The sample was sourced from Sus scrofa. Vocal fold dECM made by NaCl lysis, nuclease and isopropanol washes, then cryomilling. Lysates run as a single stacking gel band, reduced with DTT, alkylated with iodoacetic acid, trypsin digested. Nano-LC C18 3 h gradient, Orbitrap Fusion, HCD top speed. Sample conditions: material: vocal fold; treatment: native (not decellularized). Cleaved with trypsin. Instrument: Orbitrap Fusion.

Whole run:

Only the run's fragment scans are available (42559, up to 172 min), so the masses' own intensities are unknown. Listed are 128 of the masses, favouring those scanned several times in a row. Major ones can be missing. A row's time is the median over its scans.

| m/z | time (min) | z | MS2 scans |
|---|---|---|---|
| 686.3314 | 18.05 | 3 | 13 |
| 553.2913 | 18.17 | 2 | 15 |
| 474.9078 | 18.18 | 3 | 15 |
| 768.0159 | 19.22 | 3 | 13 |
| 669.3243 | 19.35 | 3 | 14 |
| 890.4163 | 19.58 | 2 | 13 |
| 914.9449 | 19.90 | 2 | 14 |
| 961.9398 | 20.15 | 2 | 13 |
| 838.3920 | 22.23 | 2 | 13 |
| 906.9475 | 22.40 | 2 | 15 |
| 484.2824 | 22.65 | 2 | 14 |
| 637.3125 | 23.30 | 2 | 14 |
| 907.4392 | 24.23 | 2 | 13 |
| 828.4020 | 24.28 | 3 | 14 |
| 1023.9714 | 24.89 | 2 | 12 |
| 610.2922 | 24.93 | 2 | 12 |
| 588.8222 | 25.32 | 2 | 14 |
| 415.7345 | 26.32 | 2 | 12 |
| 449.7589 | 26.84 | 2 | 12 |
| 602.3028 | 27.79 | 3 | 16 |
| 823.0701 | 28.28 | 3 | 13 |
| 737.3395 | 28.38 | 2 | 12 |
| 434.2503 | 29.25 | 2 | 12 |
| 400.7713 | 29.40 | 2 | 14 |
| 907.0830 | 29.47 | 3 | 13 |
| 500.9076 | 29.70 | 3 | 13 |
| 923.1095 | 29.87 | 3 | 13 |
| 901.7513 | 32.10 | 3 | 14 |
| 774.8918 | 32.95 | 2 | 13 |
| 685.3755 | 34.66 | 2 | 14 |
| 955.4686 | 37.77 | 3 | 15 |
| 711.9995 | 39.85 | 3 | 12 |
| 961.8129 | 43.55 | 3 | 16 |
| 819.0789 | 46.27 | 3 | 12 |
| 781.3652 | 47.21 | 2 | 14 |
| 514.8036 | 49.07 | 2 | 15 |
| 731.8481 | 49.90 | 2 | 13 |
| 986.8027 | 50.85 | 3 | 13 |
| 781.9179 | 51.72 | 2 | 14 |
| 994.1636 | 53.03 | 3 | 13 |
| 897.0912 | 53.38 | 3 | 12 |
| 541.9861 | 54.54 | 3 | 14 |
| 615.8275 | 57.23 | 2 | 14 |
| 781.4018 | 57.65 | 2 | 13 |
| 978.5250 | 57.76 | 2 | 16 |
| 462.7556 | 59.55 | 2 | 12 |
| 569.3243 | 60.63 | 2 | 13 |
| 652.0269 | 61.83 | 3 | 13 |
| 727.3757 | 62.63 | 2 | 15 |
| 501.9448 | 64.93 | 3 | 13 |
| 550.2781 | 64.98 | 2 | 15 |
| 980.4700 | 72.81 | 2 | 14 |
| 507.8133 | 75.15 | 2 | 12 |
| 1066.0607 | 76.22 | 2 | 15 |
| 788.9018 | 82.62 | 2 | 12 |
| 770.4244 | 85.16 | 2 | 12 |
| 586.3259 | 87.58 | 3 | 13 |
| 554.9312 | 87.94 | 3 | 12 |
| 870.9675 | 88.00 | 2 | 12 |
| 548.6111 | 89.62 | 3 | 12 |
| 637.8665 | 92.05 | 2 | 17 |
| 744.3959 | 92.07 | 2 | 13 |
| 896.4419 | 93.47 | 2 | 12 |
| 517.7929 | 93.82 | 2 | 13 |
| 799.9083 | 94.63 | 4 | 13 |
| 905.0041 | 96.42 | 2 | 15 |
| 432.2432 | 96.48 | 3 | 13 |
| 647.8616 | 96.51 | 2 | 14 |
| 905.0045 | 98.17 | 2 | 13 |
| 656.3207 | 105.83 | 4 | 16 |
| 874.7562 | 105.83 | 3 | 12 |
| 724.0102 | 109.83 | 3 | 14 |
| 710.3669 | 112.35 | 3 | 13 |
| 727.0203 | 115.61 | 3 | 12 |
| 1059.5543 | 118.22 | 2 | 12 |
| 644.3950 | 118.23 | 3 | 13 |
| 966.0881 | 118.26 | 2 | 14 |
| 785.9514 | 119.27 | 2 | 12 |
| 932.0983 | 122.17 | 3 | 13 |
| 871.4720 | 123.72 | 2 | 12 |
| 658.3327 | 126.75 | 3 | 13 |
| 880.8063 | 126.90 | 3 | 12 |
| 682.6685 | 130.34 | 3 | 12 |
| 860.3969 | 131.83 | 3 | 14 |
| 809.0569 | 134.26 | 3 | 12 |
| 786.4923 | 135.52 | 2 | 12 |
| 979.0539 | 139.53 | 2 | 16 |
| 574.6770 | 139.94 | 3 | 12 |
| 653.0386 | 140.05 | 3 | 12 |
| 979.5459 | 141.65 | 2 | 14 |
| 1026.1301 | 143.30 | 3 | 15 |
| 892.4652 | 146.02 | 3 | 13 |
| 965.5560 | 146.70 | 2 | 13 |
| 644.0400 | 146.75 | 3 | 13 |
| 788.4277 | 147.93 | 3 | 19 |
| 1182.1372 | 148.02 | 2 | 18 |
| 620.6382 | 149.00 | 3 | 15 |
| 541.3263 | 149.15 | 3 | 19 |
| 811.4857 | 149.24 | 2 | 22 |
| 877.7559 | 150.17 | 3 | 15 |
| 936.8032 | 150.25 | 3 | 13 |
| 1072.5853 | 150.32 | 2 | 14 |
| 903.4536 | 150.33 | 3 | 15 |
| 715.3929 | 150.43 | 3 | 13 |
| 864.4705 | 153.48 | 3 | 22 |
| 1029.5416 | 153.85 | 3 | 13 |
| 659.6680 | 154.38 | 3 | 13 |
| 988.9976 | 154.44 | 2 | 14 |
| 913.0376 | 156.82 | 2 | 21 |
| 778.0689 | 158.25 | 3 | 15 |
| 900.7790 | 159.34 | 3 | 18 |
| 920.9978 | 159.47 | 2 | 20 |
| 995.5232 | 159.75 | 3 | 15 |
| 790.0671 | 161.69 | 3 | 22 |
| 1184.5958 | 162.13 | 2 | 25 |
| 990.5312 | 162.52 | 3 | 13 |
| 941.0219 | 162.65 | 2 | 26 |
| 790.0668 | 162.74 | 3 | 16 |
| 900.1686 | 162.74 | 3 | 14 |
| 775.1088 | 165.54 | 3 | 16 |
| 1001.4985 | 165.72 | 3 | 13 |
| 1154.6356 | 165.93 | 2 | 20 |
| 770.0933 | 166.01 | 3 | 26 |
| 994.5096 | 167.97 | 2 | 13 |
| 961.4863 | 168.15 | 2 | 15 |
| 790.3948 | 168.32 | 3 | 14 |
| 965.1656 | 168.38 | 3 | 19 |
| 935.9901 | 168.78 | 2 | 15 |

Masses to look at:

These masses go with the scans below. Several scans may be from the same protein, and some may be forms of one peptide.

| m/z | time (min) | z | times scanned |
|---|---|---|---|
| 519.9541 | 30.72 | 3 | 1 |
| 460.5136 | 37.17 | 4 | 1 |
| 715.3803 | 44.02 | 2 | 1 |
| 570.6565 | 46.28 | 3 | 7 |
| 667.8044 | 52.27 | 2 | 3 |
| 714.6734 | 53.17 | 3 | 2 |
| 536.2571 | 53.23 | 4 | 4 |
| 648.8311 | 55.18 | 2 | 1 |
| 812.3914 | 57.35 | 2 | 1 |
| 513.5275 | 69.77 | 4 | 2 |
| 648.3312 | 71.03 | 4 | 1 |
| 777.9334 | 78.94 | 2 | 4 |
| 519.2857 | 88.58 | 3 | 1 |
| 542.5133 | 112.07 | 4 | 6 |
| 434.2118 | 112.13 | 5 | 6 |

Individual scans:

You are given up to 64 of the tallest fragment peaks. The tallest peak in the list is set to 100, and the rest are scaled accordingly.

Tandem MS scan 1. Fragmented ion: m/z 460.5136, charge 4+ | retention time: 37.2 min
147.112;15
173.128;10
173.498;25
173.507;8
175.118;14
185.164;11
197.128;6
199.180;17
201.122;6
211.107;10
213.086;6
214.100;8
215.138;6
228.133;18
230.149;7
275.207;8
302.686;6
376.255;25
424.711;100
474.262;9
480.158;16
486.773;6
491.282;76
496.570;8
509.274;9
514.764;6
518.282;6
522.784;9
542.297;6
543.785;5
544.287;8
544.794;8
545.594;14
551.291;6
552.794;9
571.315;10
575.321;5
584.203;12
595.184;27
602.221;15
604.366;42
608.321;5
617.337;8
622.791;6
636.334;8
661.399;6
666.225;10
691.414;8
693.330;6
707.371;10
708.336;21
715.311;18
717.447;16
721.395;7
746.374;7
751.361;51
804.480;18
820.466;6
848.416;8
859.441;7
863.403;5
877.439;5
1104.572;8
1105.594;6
Fragment ions:
ion	m/z
y4	491.282
y5	604.366
y3	376.255
b2	228.133
y7	804.480
y6	717.447
y1	147.112
b2-NH3	211.107
b10-H2O²⁺	552.794
b9-H2O²⁺	509.274
y2	275.207
b10-H2O	1104.572
b7	820.466
y5²⁺	302.686
b9²⁺	518.282
Match: VQLLHTQNTSLIN[Deamidated]TKK (0.99)
From: Myosin-1 (MYH1, Q9TV61) (or a close relative)

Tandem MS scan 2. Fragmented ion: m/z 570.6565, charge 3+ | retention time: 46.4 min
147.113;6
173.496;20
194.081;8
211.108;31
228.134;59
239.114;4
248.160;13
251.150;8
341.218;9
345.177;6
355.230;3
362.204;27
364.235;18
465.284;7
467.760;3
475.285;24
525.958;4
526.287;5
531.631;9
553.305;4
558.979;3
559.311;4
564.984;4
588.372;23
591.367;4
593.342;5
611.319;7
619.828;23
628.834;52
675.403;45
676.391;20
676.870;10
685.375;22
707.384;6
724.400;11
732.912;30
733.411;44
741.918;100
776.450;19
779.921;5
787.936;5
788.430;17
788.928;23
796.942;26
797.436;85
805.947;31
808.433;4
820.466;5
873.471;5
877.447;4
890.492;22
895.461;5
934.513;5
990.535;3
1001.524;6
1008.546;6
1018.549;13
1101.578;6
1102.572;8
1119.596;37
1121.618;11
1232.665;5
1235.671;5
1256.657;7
Relative to scan 1, this peptide measures about 129.08 Da lighter. The peaks in common include that scan's b2, b7 and y1. Moved by the same mass: that scan's y4 to 362.204 (y3 here), y5 to 475.285 (y4 here), y6 to 588.372 (y5 here), y7 to 675.403 (y6 here).
Fragment ions:
ion	m/z
y13²⁺	741.918
y14-NH3²⁺	797.436
b2	228.134
y11²⁺	628.834
y6	675.403
y13-H2O²⁺+i	733.411
y10	1119.596
y14²⁺	805.947
b2-NH3	211.108
y13-H2O²⁺	732.912
y3	362.204
y14-H2O²⁺	796.942
y4	475.285
y11-H2O²⁺	619.828
y5	588.372
y8	890.492
y12²⁺	685.375
y7	776.450
int. LLH	364.235
y9	1018.549
y2	248.160
b3	341.218
int. LH	251.150
y10-NH3	1102.572
int. LLHT	465.284
y11	1256.657
y1	147.113
y3-NH3	345.177
y9-NH3	1001.524
y8-NH3	873.471
b8	934.513
b11	1235.671
b7	820.466
int. HT	239.114
b5	591.367
prec-NH3³⁺	564.984
b8²⁺	467.760
Match: VQLLHTQNTSLINTK (0.99)
From: Myosin-1 (MYH1, Q9TV61) (or a close relative)

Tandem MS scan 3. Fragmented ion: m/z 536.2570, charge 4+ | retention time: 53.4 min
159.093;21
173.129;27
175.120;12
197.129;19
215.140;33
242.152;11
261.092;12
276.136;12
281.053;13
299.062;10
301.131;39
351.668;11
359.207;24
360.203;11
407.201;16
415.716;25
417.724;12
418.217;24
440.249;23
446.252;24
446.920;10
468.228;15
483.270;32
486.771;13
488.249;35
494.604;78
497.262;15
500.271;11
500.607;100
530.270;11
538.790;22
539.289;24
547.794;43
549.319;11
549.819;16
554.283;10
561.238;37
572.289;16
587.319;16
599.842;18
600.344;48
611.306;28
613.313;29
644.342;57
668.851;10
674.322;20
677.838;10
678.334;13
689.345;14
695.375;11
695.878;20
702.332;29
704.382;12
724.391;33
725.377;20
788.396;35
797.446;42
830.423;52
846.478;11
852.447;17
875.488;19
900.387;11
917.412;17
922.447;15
Fragment ions:
ion	m/z
y9²⁺	547.794
b5	561.238
y6	724.391
y8²⁺	483.270
y10²⁺	613.313
y5	611.306
y7-NH3²⁺	418.217
y9-H2O²⁺+i	539.289
y9-H2O²⁺	538.790
b6	674.322
b8	917.412
y7	852.447
y4	497.262
y11²⁺+i	678.334
y1	175.120
b8-NH3	900.387
y3	360.203
y11²⁺	677.838
Match: KMEGDLNEMEIQLNHANR (0.99)
From: Myosin-1 (MYH1, Q9TV61) (or a close relative)
Probably mixed in: EIWGVEPSR (2+), giving y3 359.207, y4 488.249, y5 587.319, y6 644.342, y7 830.423

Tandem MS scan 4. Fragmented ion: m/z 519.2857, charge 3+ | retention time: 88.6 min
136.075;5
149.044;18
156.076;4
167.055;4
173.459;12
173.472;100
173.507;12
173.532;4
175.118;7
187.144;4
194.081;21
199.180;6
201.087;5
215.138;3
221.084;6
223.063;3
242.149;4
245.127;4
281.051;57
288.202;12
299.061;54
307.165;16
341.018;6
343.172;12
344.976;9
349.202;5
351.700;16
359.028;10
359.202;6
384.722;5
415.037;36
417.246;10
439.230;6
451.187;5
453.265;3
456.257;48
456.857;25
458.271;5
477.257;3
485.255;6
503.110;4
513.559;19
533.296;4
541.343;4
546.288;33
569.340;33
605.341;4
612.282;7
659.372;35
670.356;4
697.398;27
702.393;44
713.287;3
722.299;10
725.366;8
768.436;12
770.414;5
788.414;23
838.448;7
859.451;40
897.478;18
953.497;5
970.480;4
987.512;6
Fragment ions:
ion	m/z
b4	456.257
y7	859.451
y5	659.372
b5	569.340
y4	546.288
b6	697.398
y6	788.414
b8	897.478
b7	768.436
b3	343.172
y2	288.202
y3	417.246
y1	175.118
y8	987.512
b4-NH3	439.230
y8-H2O²⁺	485.255
b6²⁺	349.202
b7²⁺	384.722
y8-NH3	970.480
a5	541.343
Match: RAN[Deamidated]LLQAEIEELR (0.95)
From: Myosin-1 (MYH1, Q9TV61) (or a close relative)

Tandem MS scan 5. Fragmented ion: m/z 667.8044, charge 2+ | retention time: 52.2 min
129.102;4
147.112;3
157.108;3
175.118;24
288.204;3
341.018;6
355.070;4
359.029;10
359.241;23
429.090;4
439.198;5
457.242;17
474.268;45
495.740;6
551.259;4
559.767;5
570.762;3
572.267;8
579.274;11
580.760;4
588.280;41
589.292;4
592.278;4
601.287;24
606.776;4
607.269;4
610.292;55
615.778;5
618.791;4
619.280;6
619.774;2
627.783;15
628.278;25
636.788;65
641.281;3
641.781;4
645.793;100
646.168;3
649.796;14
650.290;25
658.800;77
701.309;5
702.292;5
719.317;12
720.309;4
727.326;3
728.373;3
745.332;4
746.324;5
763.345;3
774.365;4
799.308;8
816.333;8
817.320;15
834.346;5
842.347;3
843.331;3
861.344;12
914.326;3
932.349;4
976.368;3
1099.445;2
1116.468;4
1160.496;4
Fragment ions: no ion series assigned
Match: no confident match

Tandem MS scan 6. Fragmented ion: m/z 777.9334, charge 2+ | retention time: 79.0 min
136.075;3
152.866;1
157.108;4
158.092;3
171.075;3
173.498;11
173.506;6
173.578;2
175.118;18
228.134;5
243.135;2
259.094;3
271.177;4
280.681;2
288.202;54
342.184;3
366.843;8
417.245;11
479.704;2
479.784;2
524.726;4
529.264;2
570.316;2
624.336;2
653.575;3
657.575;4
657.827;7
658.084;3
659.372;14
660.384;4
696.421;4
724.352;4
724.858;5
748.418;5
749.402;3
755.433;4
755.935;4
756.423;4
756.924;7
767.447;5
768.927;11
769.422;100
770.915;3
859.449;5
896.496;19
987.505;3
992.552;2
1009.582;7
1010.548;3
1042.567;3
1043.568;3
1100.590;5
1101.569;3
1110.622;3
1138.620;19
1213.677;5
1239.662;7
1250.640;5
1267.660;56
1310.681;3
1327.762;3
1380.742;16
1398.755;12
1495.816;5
Relative to scan 4, the neutral mass is about 0.98 Da lighter. Recurring here: that scan's y1, y2, y3, y5, y7 and y8. Shifted by that mass: scan 4's b3 to 342.184, b6 to 696.421, b7 to 767.447, b8 to 896.496.
Fragment ions:
ion	m/z
prec-NH3²⁺	769.422
b11	1267.660
y2	288.202
b8	896.496
b10	1138.620
y1	175.118
b12	1380.742
y5	659.372
y12	1398.755
y3	417.245
prec-H2O²⁺	768.927
b9	1009.582
a11	1239.662
y9	1100.590
y10	1213.677
y7	859.449
int. NL	228.134
b7	767.447
b11-NH3	1250.640
b6	696.421
y2-NH3	271.177
y1-H2O	157.108
y11-NH3	1310.681
int. EE	259.094
a10	1110.622
y8	987.505
y1-NH3	158.092
b3	342.184
b9-NH3	992.552
y4-NH3	529.264
int. EI	243.135
Match: RANLLQAEIEELR (0.99)
From: Myosin-1 (MYH1, Q9TV61) (or a close relative)

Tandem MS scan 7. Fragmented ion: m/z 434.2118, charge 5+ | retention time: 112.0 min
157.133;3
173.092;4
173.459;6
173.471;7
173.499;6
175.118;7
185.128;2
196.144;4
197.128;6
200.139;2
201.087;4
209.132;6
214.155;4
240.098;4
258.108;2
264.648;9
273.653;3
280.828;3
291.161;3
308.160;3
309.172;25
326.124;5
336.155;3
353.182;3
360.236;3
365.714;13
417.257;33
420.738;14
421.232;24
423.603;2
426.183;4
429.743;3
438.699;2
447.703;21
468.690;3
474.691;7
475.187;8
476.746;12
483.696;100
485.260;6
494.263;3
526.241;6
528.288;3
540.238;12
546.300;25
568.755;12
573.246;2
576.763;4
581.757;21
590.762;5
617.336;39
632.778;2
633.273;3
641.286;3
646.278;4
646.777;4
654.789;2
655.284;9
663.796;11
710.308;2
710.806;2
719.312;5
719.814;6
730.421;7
Fragment ions:
ion	m/z
y6	617.336
y4	417.257
y5	546.300
y6²⁺	309.172
y8-NH3²⁺	421.232
y8-H2O²⁺	420.738
y7²⁺	365.714
y5-H2O²⁺	264.648
y7	730.421
y1	175.118
y4²⁺	209.132
y9-H2O²⁺	485.260
int. AEG-H2O	240.098
y5²⁺	273.653
y5-H2O	528.288
y8²⁺	429.743
y3	360.236
y9²⁺	494.263
int. AEG	258.108
a2	200.139
Match: NLQQEISDLTEQIAEGGKR with a calcium ion in place of two protons (+37.947 Da); the site is not settled (0.40)
From: Myosin-1 (MYH1, Q9TV61) (or a close relative), if the peptide is right

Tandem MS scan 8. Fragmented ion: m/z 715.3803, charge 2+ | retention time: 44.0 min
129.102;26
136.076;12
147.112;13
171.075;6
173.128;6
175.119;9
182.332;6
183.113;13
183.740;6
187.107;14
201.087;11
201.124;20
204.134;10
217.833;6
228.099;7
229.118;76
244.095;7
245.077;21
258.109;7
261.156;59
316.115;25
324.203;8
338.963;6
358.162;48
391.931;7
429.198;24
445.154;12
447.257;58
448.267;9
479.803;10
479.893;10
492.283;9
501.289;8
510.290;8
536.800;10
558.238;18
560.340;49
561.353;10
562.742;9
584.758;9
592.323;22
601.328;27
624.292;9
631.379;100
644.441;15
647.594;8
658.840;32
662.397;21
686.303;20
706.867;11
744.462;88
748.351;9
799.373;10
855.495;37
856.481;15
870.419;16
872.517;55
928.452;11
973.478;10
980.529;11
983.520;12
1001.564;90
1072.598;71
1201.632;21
Fragment ions:
ion	m/z
y6	631.379
y9	1001.564
y7	744.462
b2	229.118
y10	1072.598
y3	261.156
y4	447.257
y8	872.517
y5	560.340
b3	358.162
y8-NH3	855.495
y12²⁺	658.840
y11²⁺	601.328
y1-H2O	129.102
int. DEA	316.115
b4	429.198
y11-H2O²⁺	592.323
int. DE	245.077
y11	1201.632
b6	686.303
a2	201.124
b5	558.238
b8	870.419
y2-NH3	187.107
y1	147.112
int. DEAE	445.154
int. EA	201.087
prec-NH3²⁺	706.867
y10²⁺	536.800
b7	799.373
y2	204.134
y9-H2O²⁺	492.283
y9²⁺	501.289
int. EQ	258.109
Match: LDEAEQLALK[Carboxymethyl]GGK (0.35); else LDEAEQIALK[Carboxymethyl]GGK (0.35)
The sequence fits with Ile and with Leu.
From: Myosin-1 (MYH1, Q9TV61) (or a close relative), if the peptide is right

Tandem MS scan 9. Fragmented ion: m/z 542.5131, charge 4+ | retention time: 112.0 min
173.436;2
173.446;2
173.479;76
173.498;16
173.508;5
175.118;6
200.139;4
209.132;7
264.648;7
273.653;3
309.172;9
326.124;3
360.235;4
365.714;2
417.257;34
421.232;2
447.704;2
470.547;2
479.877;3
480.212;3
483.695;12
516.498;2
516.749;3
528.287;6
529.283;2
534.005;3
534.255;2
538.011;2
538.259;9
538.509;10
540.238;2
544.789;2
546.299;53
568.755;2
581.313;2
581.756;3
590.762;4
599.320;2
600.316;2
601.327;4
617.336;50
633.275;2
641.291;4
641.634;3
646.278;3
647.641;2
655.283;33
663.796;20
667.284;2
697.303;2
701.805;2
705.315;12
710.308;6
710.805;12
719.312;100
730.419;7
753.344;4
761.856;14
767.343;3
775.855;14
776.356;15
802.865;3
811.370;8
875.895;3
Fragment ions:
ion	m/z
y5	546.299
y6	617.336
y4	417.257
prec-NH3⁴⁺+i	538.509
y6²⁺	309.172
prec-NH3⁴⁺	538.259
y5-H2O²⁺	264.648
y4²⁺	209.132
y7	730.419
y1	175.118
y5-H2O	528.287
a2	200.139
y3	360.235
y11²⁺	601.327
y5²⁺	273.653
y7²⁺	365.714
prec-H2O⁴⁺	538.011
y6-H2O	599.320
y6-NH3	600.316
y10²⁺	544.789
y8-NH3²⁺	421.232
Match: NLQQEISDLTEQIAEGGKR with a calcium ion in place of two protons (+37.947 Da) (unlocalised) (0.40)
From: Myosin-1 (MYH1, Q9TV61) (or a close relative), if the peptide is right

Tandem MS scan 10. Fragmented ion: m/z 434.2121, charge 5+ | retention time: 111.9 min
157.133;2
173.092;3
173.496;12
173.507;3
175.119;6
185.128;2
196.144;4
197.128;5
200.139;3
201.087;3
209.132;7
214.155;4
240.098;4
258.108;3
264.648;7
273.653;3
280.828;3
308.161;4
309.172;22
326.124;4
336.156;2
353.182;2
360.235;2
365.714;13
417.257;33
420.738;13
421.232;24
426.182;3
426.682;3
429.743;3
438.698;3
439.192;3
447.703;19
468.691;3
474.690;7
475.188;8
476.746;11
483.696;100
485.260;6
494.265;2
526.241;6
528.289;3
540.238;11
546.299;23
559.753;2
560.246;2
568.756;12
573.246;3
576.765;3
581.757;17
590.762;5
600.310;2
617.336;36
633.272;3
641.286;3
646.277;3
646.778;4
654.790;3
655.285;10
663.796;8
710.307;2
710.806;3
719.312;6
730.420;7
Fragment ions:
ion	m/z
y6	617.336
y4	417.257
y8-NH3²⁺	421.232
y5	546.299
y6²⁺	309.172
y7²⁺	365.714
y8-H2O²⁺	420.738
y7	730.420
y5-H2O²⁺	264.648
y4²⁺	209.132
y1	175.119
y9-H2O²⁺	485.260
int. AEG-H2O	240.098
int. AEG	258.108
y5-H2O	528.289
y8²⁺	429.743
y5²⁺	273.653
a2	200.139
y3	360.235
y9²⁺	494.265
y6-NH3	600.310
Match: NLQQEISDLTEQIAEGGKR plus a calcium ion in place of two protons (+37.947 Da), site not determined (0.40)
From: Myosin-1 (MYH1, Q9TV61) (or a close relative), if the peptide is right

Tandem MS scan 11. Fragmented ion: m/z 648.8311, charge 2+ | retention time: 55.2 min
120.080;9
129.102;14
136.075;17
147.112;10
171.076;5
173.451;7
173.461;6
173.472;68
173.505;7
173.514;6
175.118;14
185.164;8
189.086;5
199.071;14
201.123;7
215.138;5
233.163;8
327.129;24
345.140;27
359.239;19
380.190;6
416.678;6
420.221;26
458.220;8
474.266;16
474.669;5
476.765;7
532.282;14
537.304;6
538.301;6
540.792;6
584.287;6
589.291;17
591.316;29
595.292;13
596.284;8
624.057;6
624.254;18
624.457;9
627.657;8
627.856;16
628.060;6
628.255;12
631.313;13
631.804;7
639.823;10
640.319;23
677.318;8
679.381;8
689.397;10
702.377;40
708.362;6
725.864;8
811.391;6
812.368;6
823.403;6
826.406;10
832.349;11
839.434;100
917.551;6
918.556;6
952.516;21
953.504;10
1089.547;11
Fragment ions:
ion	m/z
y7	839.434
y6	702.377
y10²⁺	591.316
b3	345.140
y7²⁺	420.221
b3-H2O	327.129
prec-NH3²⁺	640.319
y8	952.516
y3	359.239
y5	589.291
y4	474.266
y9-NH3²⁺	532.282
b2-H2O	199.071
y1	175.118
prec-H2O²⁺	639.823
b4	458.220
y8²⁺	476.765
y9²⁺	540.792
b6	708.362
b7	823.403
a2	189.086
Match: DTQIHLDDALR (0.35); else DTQLHLDDAIR (0.30); else DTQLHLDDALR (0.30)
The sequence fits with Ile and with Leu.
From: Myosin-1 (MYH1, Q9TV61) (or a close relative)

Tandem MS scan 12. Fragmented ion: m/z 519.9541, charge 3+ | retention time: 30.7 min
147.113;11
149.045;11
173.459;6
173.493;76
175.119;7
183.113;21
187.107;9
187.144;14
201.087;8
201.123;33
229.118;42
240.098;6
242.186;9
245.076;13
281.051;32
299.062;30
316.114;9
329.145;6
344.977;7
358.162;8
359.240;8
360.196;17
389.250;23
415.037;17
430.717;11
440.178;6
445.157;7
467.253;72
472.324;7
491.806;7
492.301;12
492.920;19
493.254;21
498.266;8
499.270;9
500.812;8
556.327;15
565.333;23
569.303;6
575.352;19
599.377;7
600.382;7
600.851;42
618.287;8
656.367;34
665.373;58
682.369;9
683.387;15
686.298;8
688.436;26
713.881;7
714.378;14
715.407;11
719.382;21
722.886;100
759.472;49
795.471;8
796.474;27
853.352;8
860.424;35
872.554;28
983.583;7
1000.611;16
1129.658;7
Fragment ions:
ion	m/z
y13²⁺	722.886
y12²⁺	665.373
y7	759.472
y11²⁺	600.851
b2	229.118
y12-H2O²⁺	656.367
a2	201.123
y8	872.554
y6	688.436
y4	389.250
y10²⁺	565.333
y5	575.352
y9	1000.611
y10-H2O²⁺	556.327
y13-NH3²⁺	714.378
int. DE	245.076
y9-NH3²⁺	492.301
y1	147.113
int. DEA	316.114
b6	686.298
b3	358.162
y9²⁺	500.812
int. EA	201.087
y10	1129.658
y13-H2O²⁺	713.881
int. DEAE	445.157
y9-NH3	983.583
int. AEQ	329.145
Match: LDEAEQLALK[Carboxymethyl]GGKK (0.35); else LDEAEQIALK[Carboxymethyl]GGKK (0.35)
The sequence fits with Ile and with Leu.
From: Myosin-1 (MYH1, Q9TV61) (or a close relative), if the peptide is right

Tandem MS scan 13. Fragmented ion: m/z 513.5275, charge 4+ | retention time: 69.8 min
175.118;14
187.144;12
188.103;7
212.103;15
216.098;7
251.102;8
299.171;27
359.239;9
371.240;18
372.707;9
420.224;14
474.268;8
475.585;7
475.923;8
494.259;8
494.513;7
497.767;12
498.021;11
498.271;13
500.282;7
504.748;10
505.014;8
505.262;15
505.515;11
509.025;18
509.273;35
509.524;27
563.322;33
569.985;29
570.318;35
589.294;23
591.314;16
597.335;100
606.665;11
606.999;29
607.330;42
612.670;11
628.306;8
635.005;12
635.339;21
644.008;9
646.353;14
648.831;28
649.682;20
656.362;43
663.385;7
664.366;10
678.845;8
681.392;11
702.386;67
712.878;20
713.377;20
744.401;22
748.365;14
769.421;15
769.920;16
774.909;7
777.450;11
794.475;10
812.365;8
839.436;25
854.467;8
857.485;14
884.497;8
Fragment ions:
ion	m/z
y6	702.386
y15³⁺+i	570.318
prec-NH3⁴⁺	509.273
y15³⁺	569.985
y11²⁺	648.831
int. QGI	299.171
prec-NH3⁴⁺+i	509.524
y7	839.436
y5	589.294
y12²⁺+i	713.377
y12²⁺	712.878
prec-H2O⁴⁺	509.025
y13²⁺+i	769.920
y10²⁺	591.314
y13²⁺	769.421
y7²⁺	420.224
y1	175.118
y17³⁺	646.353
y16³⁺	612.670
y3	359.239
y15²⁺	854.467
y4	474.268
y12³⁺+i	475.923
b2	216.098
a2	188.103
y12³⁺	475.585
Match: NTQGILKDTQIHLDDALR (0.50); else NTQGILKDTQLHLDDALR (0.50)
The sequence fits with Ile and with Leu.
From: Myosin-1 (MYH1, Q9TV61) (or a close relative)

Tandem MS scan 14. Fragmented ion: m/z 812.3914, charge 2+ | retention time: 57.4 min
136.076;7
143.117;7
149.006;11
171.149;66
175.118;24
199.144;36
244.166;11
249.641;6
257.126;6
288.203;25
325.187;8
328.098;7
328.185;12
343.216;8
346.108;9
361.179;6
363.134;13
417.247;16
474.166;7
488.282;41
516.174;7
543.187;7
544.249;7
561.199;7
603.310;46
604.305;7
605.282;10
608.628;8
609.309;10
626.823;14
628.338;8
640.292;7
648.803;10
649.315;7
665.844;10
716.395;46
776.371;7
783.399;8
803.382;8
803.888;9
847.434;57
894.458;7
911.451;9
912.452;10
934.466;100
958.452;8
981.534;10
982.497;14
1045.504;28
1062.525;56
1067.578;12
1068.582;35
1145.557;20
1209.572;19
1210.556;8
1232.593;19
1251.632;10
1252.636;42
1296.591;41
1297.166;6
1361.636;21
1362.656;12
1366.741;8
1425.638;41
Fragment ions:
ion	m/z
y8	934.466
a2	171.149
y7	847.434
y9	1062.525
y6	716.395
y5	603.310
y11	1296.591
y12	1425.638
y4	488.282
b2	199.144
y9-NH3	1045.504
y2	288.203
y1	175.118
y12-CH4SO	1361.636
y10-CH4SO	1145.557
y11-CH4SO	1232.593
y3	417.247
int. SM[Oxidation]Q	363.134
b3	328.185
y10²⁺	605.282
y11²⁺	648.803
prec-H2O²⁺+i	803.888
prec-H2O²⁺	803.382
y11-NH3²⁺	640.292
b5-H2O	544.249
Match: VVESM[Oxidation]QSMLDAEIR (0.99)
From: Myosin-1 (MYH1, Q9TV61) (or a close relative)

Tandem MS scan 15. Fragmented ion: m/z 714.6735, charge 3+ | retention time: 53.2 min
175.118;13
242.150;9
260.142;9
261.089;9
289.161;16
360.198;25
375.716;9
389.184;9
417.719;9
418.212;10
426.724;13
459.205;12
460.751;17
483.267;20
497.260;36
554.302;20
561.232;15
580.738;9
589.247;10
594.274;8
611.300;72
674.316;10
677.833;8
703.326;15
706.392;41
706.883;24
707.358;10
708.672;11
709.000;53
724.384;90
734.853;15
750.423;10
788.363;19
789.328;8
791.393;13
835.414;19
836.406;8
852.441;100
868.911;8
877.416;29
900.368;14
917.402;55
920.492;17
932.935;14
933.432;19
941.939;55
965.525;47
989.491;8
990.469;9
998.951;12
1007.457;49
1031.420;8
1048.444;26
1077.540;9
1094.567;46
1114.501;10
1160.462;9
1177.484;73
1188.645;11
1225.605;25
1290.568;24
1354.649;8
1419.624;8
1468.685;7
Same neutral mass as scan 3, at another charge and at about the same time. Shared peaks include that scan's y1, y3, y4, y5, y6, y7, y8²⁺ and y11²⁺.
Fragment ions:
ion	m/z
y7	852.441
y6	724.384
b10	1177.484
y5	611.300
b8	917.402
y16²⁺	941.939
prec-NH3³⁺	709.000
y17²⁺	1007.457
y8	965.525
y9	1094.567
y4	497.260
y15²⁺	877.416
b9	1048.444
y3	360.198
y10	1225.605
b11	1290.568
y8²⁺	483.267
b7	788.363
y7-NH3	835.414
y16-NH3²⁺	933.432
y2	289.161
b5	561.232
y12²⁺	734.853
b8-NH3	900.368
y16-H2O²⁺	932.935
y13²⁺	791.393
y7²⁺	426.724
y1	175.118
b8²⁺	459.205
y17-NH3²⁺	998.951
prec-H2O³⁺	708.672
b6	674.316
y7-NH3²⁺	418.212
b10²⁺	589.247
y6-NH3	707.358
b10-NH3	1160.462
b10-NH3²⁺	580.738
int. IQ	242.150
int. ME	261.089
b2	260.142
b3	389.184
y9-NH3	1077.540
y11²⁺	677.833
y5-NH3	594.274
y15-NH3²⁺	868.911
b9-NH3	1031.420
y11	1354.649
y12	1468.685
Match: KMEGDLNEMEIQLNHANR (0.99)
From: Myosin-1 (MYH1, Q9TV61) (or a close relative)

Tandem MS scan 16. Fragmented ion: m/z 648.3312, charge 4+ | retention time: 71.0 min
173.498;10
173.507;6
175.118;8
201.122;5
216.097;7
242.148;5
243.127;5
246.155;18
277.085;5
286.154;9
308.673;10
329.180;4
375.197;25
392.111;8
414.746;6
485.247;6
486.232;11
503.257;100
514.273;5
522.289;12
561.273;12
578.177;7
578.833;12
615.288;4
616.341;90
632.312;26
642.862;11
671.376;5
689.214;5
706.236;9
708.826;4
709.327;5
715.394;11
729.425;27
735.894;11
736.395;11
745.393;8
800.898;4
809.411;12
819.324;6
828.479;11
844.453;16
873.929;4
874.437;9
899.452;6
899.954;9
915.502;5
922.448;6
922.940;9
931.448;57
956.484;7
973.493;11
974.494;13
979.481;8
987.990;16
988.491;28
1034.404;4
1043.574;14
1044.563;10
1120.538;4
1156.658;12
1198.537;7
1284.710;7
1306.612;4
Fragment ions:
ion	m/z
y4	503.257
y5	616.341
b16²⁺	931.448
b17²⁺+i	988.491
y6	729.425
y3	375.197
y2	246.155
b17²⁺	987.990
y7	844.453
b9	1043.574
y8+i	974.494
b10²⁺	578.833
b14²⁺	809.411
b10	1156.658
b9²⁺	522.289
y8	973.493
b11²⁺	642.862
b7	828.479
b13²⁺	735.894
b13²⁺+i	736.395
b6	715.394
y4-NH3	486.232
y5²⁺	308.673
b16-NH3²⁺	922.940
int. M[Oxidation]ED	392.111
b17-NH3²⁺	979.481
y1	175.118
int. SQ	216.097
b11	1284.710
b7²⁺	414.746
b16-H2O²⁺	922.448
y4-H2O	485.247
int. EM[Oxidation]	277.085
y4-H2O²⁺	243.127
int. IS	201.122
int. QI	242.148
b8	915.502
b12²⁺	671.376
y12-NH3²⁺	709.327
int. ISQ	329.180
y12-H2O²⁺	708.826
y9	1120.538
b15²⁺	873.929
b14-NH3²⁺	800.898
y11	1306.612
Match: KKLETDISQIQGEM[Oxidation]EDIIQEAR (0.99)
From: Myosin-1 (MYH1, Q9TV61)

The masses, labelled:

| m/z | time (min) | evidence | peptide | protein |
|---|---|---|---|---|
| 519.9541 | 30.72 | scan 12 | LDEAEQLALK[Carboxymethyl]GGKK (only a guess) | MYH1 (or a close relative), if the peptide is right |
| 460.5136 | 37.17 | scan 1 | VQLLHTQNTSLIN[Deamidated]TKK | MYH1 (or a close relative) |
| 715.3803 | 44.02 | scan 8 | LDEAEQLALK[Carboxymethyl]GGK (only a guess) | MYH1 (or a close relative), if the peptide is right |
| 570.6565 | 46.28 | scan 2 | VQLLHTQNTSLINTK | MYH1 (or a close relative) |
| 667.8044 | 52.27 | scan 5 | no label | - |
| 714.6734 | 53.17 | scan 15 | KMEGDLNEMEIQLNHANR | MYH1 (or a close relative) |
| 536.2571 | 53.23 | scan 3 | KMEGDLNEMEIQLNHANR | MYH1 (or a close relative) |
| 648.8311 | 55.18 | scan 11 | DTQIHLDDALR (I or L uncertain) | MYH1 (or a close relative) |
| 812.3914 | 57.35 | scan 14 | VVESM[Oxidation]QSMLDAEIR | MYH1 (or a close relative) |
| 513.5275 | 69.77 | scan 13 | NTQGILKDTQIHLDDALR (I or L uncertain) | MYH1 (or a close relative) |
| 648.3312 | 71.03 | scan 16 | KKLETDISQIQGEM[Oxidation]EDIIQEAR | MYH1 |
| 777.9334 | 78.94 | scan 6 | RANLLQAEIEELR | MYH1 (or a close relative) |
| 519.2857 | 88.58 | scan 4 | RAN[Deamidated]LLQAEIEELR | MYH1 (or a close relative) |
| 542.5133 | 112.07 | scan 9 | NLQQEISDLTEQIAEGGKR, carrying a calcium ion in place of two protons (+37.947 Da) at an undetermined site (only a guess) | MYH1 (or a close relative), if the peptide is right |
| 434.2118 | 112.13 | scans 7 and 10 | NLQQEISDLTEQIAEGGKR, carrying a calcium ion in place of two protons (+37.947 Da) at an undetermined site (only a guess) | MYH1 (or a close relative), if the peptide is right |

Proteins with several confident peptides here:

- Scans 1, 2, 3, 4, 6, 11, 13, 14, 15 and 16: 8 peptides of Myosin-1 (MYH1, Q9TV61). These scans cover residues 1597-1610, 1621-1638, 1649-1666, 1681-1693 and 1717-1753 of its 1939 residues. 7 of the peptides could also come from a close relative. Scans 7, 8, 9, 10 and 12 may belong here too.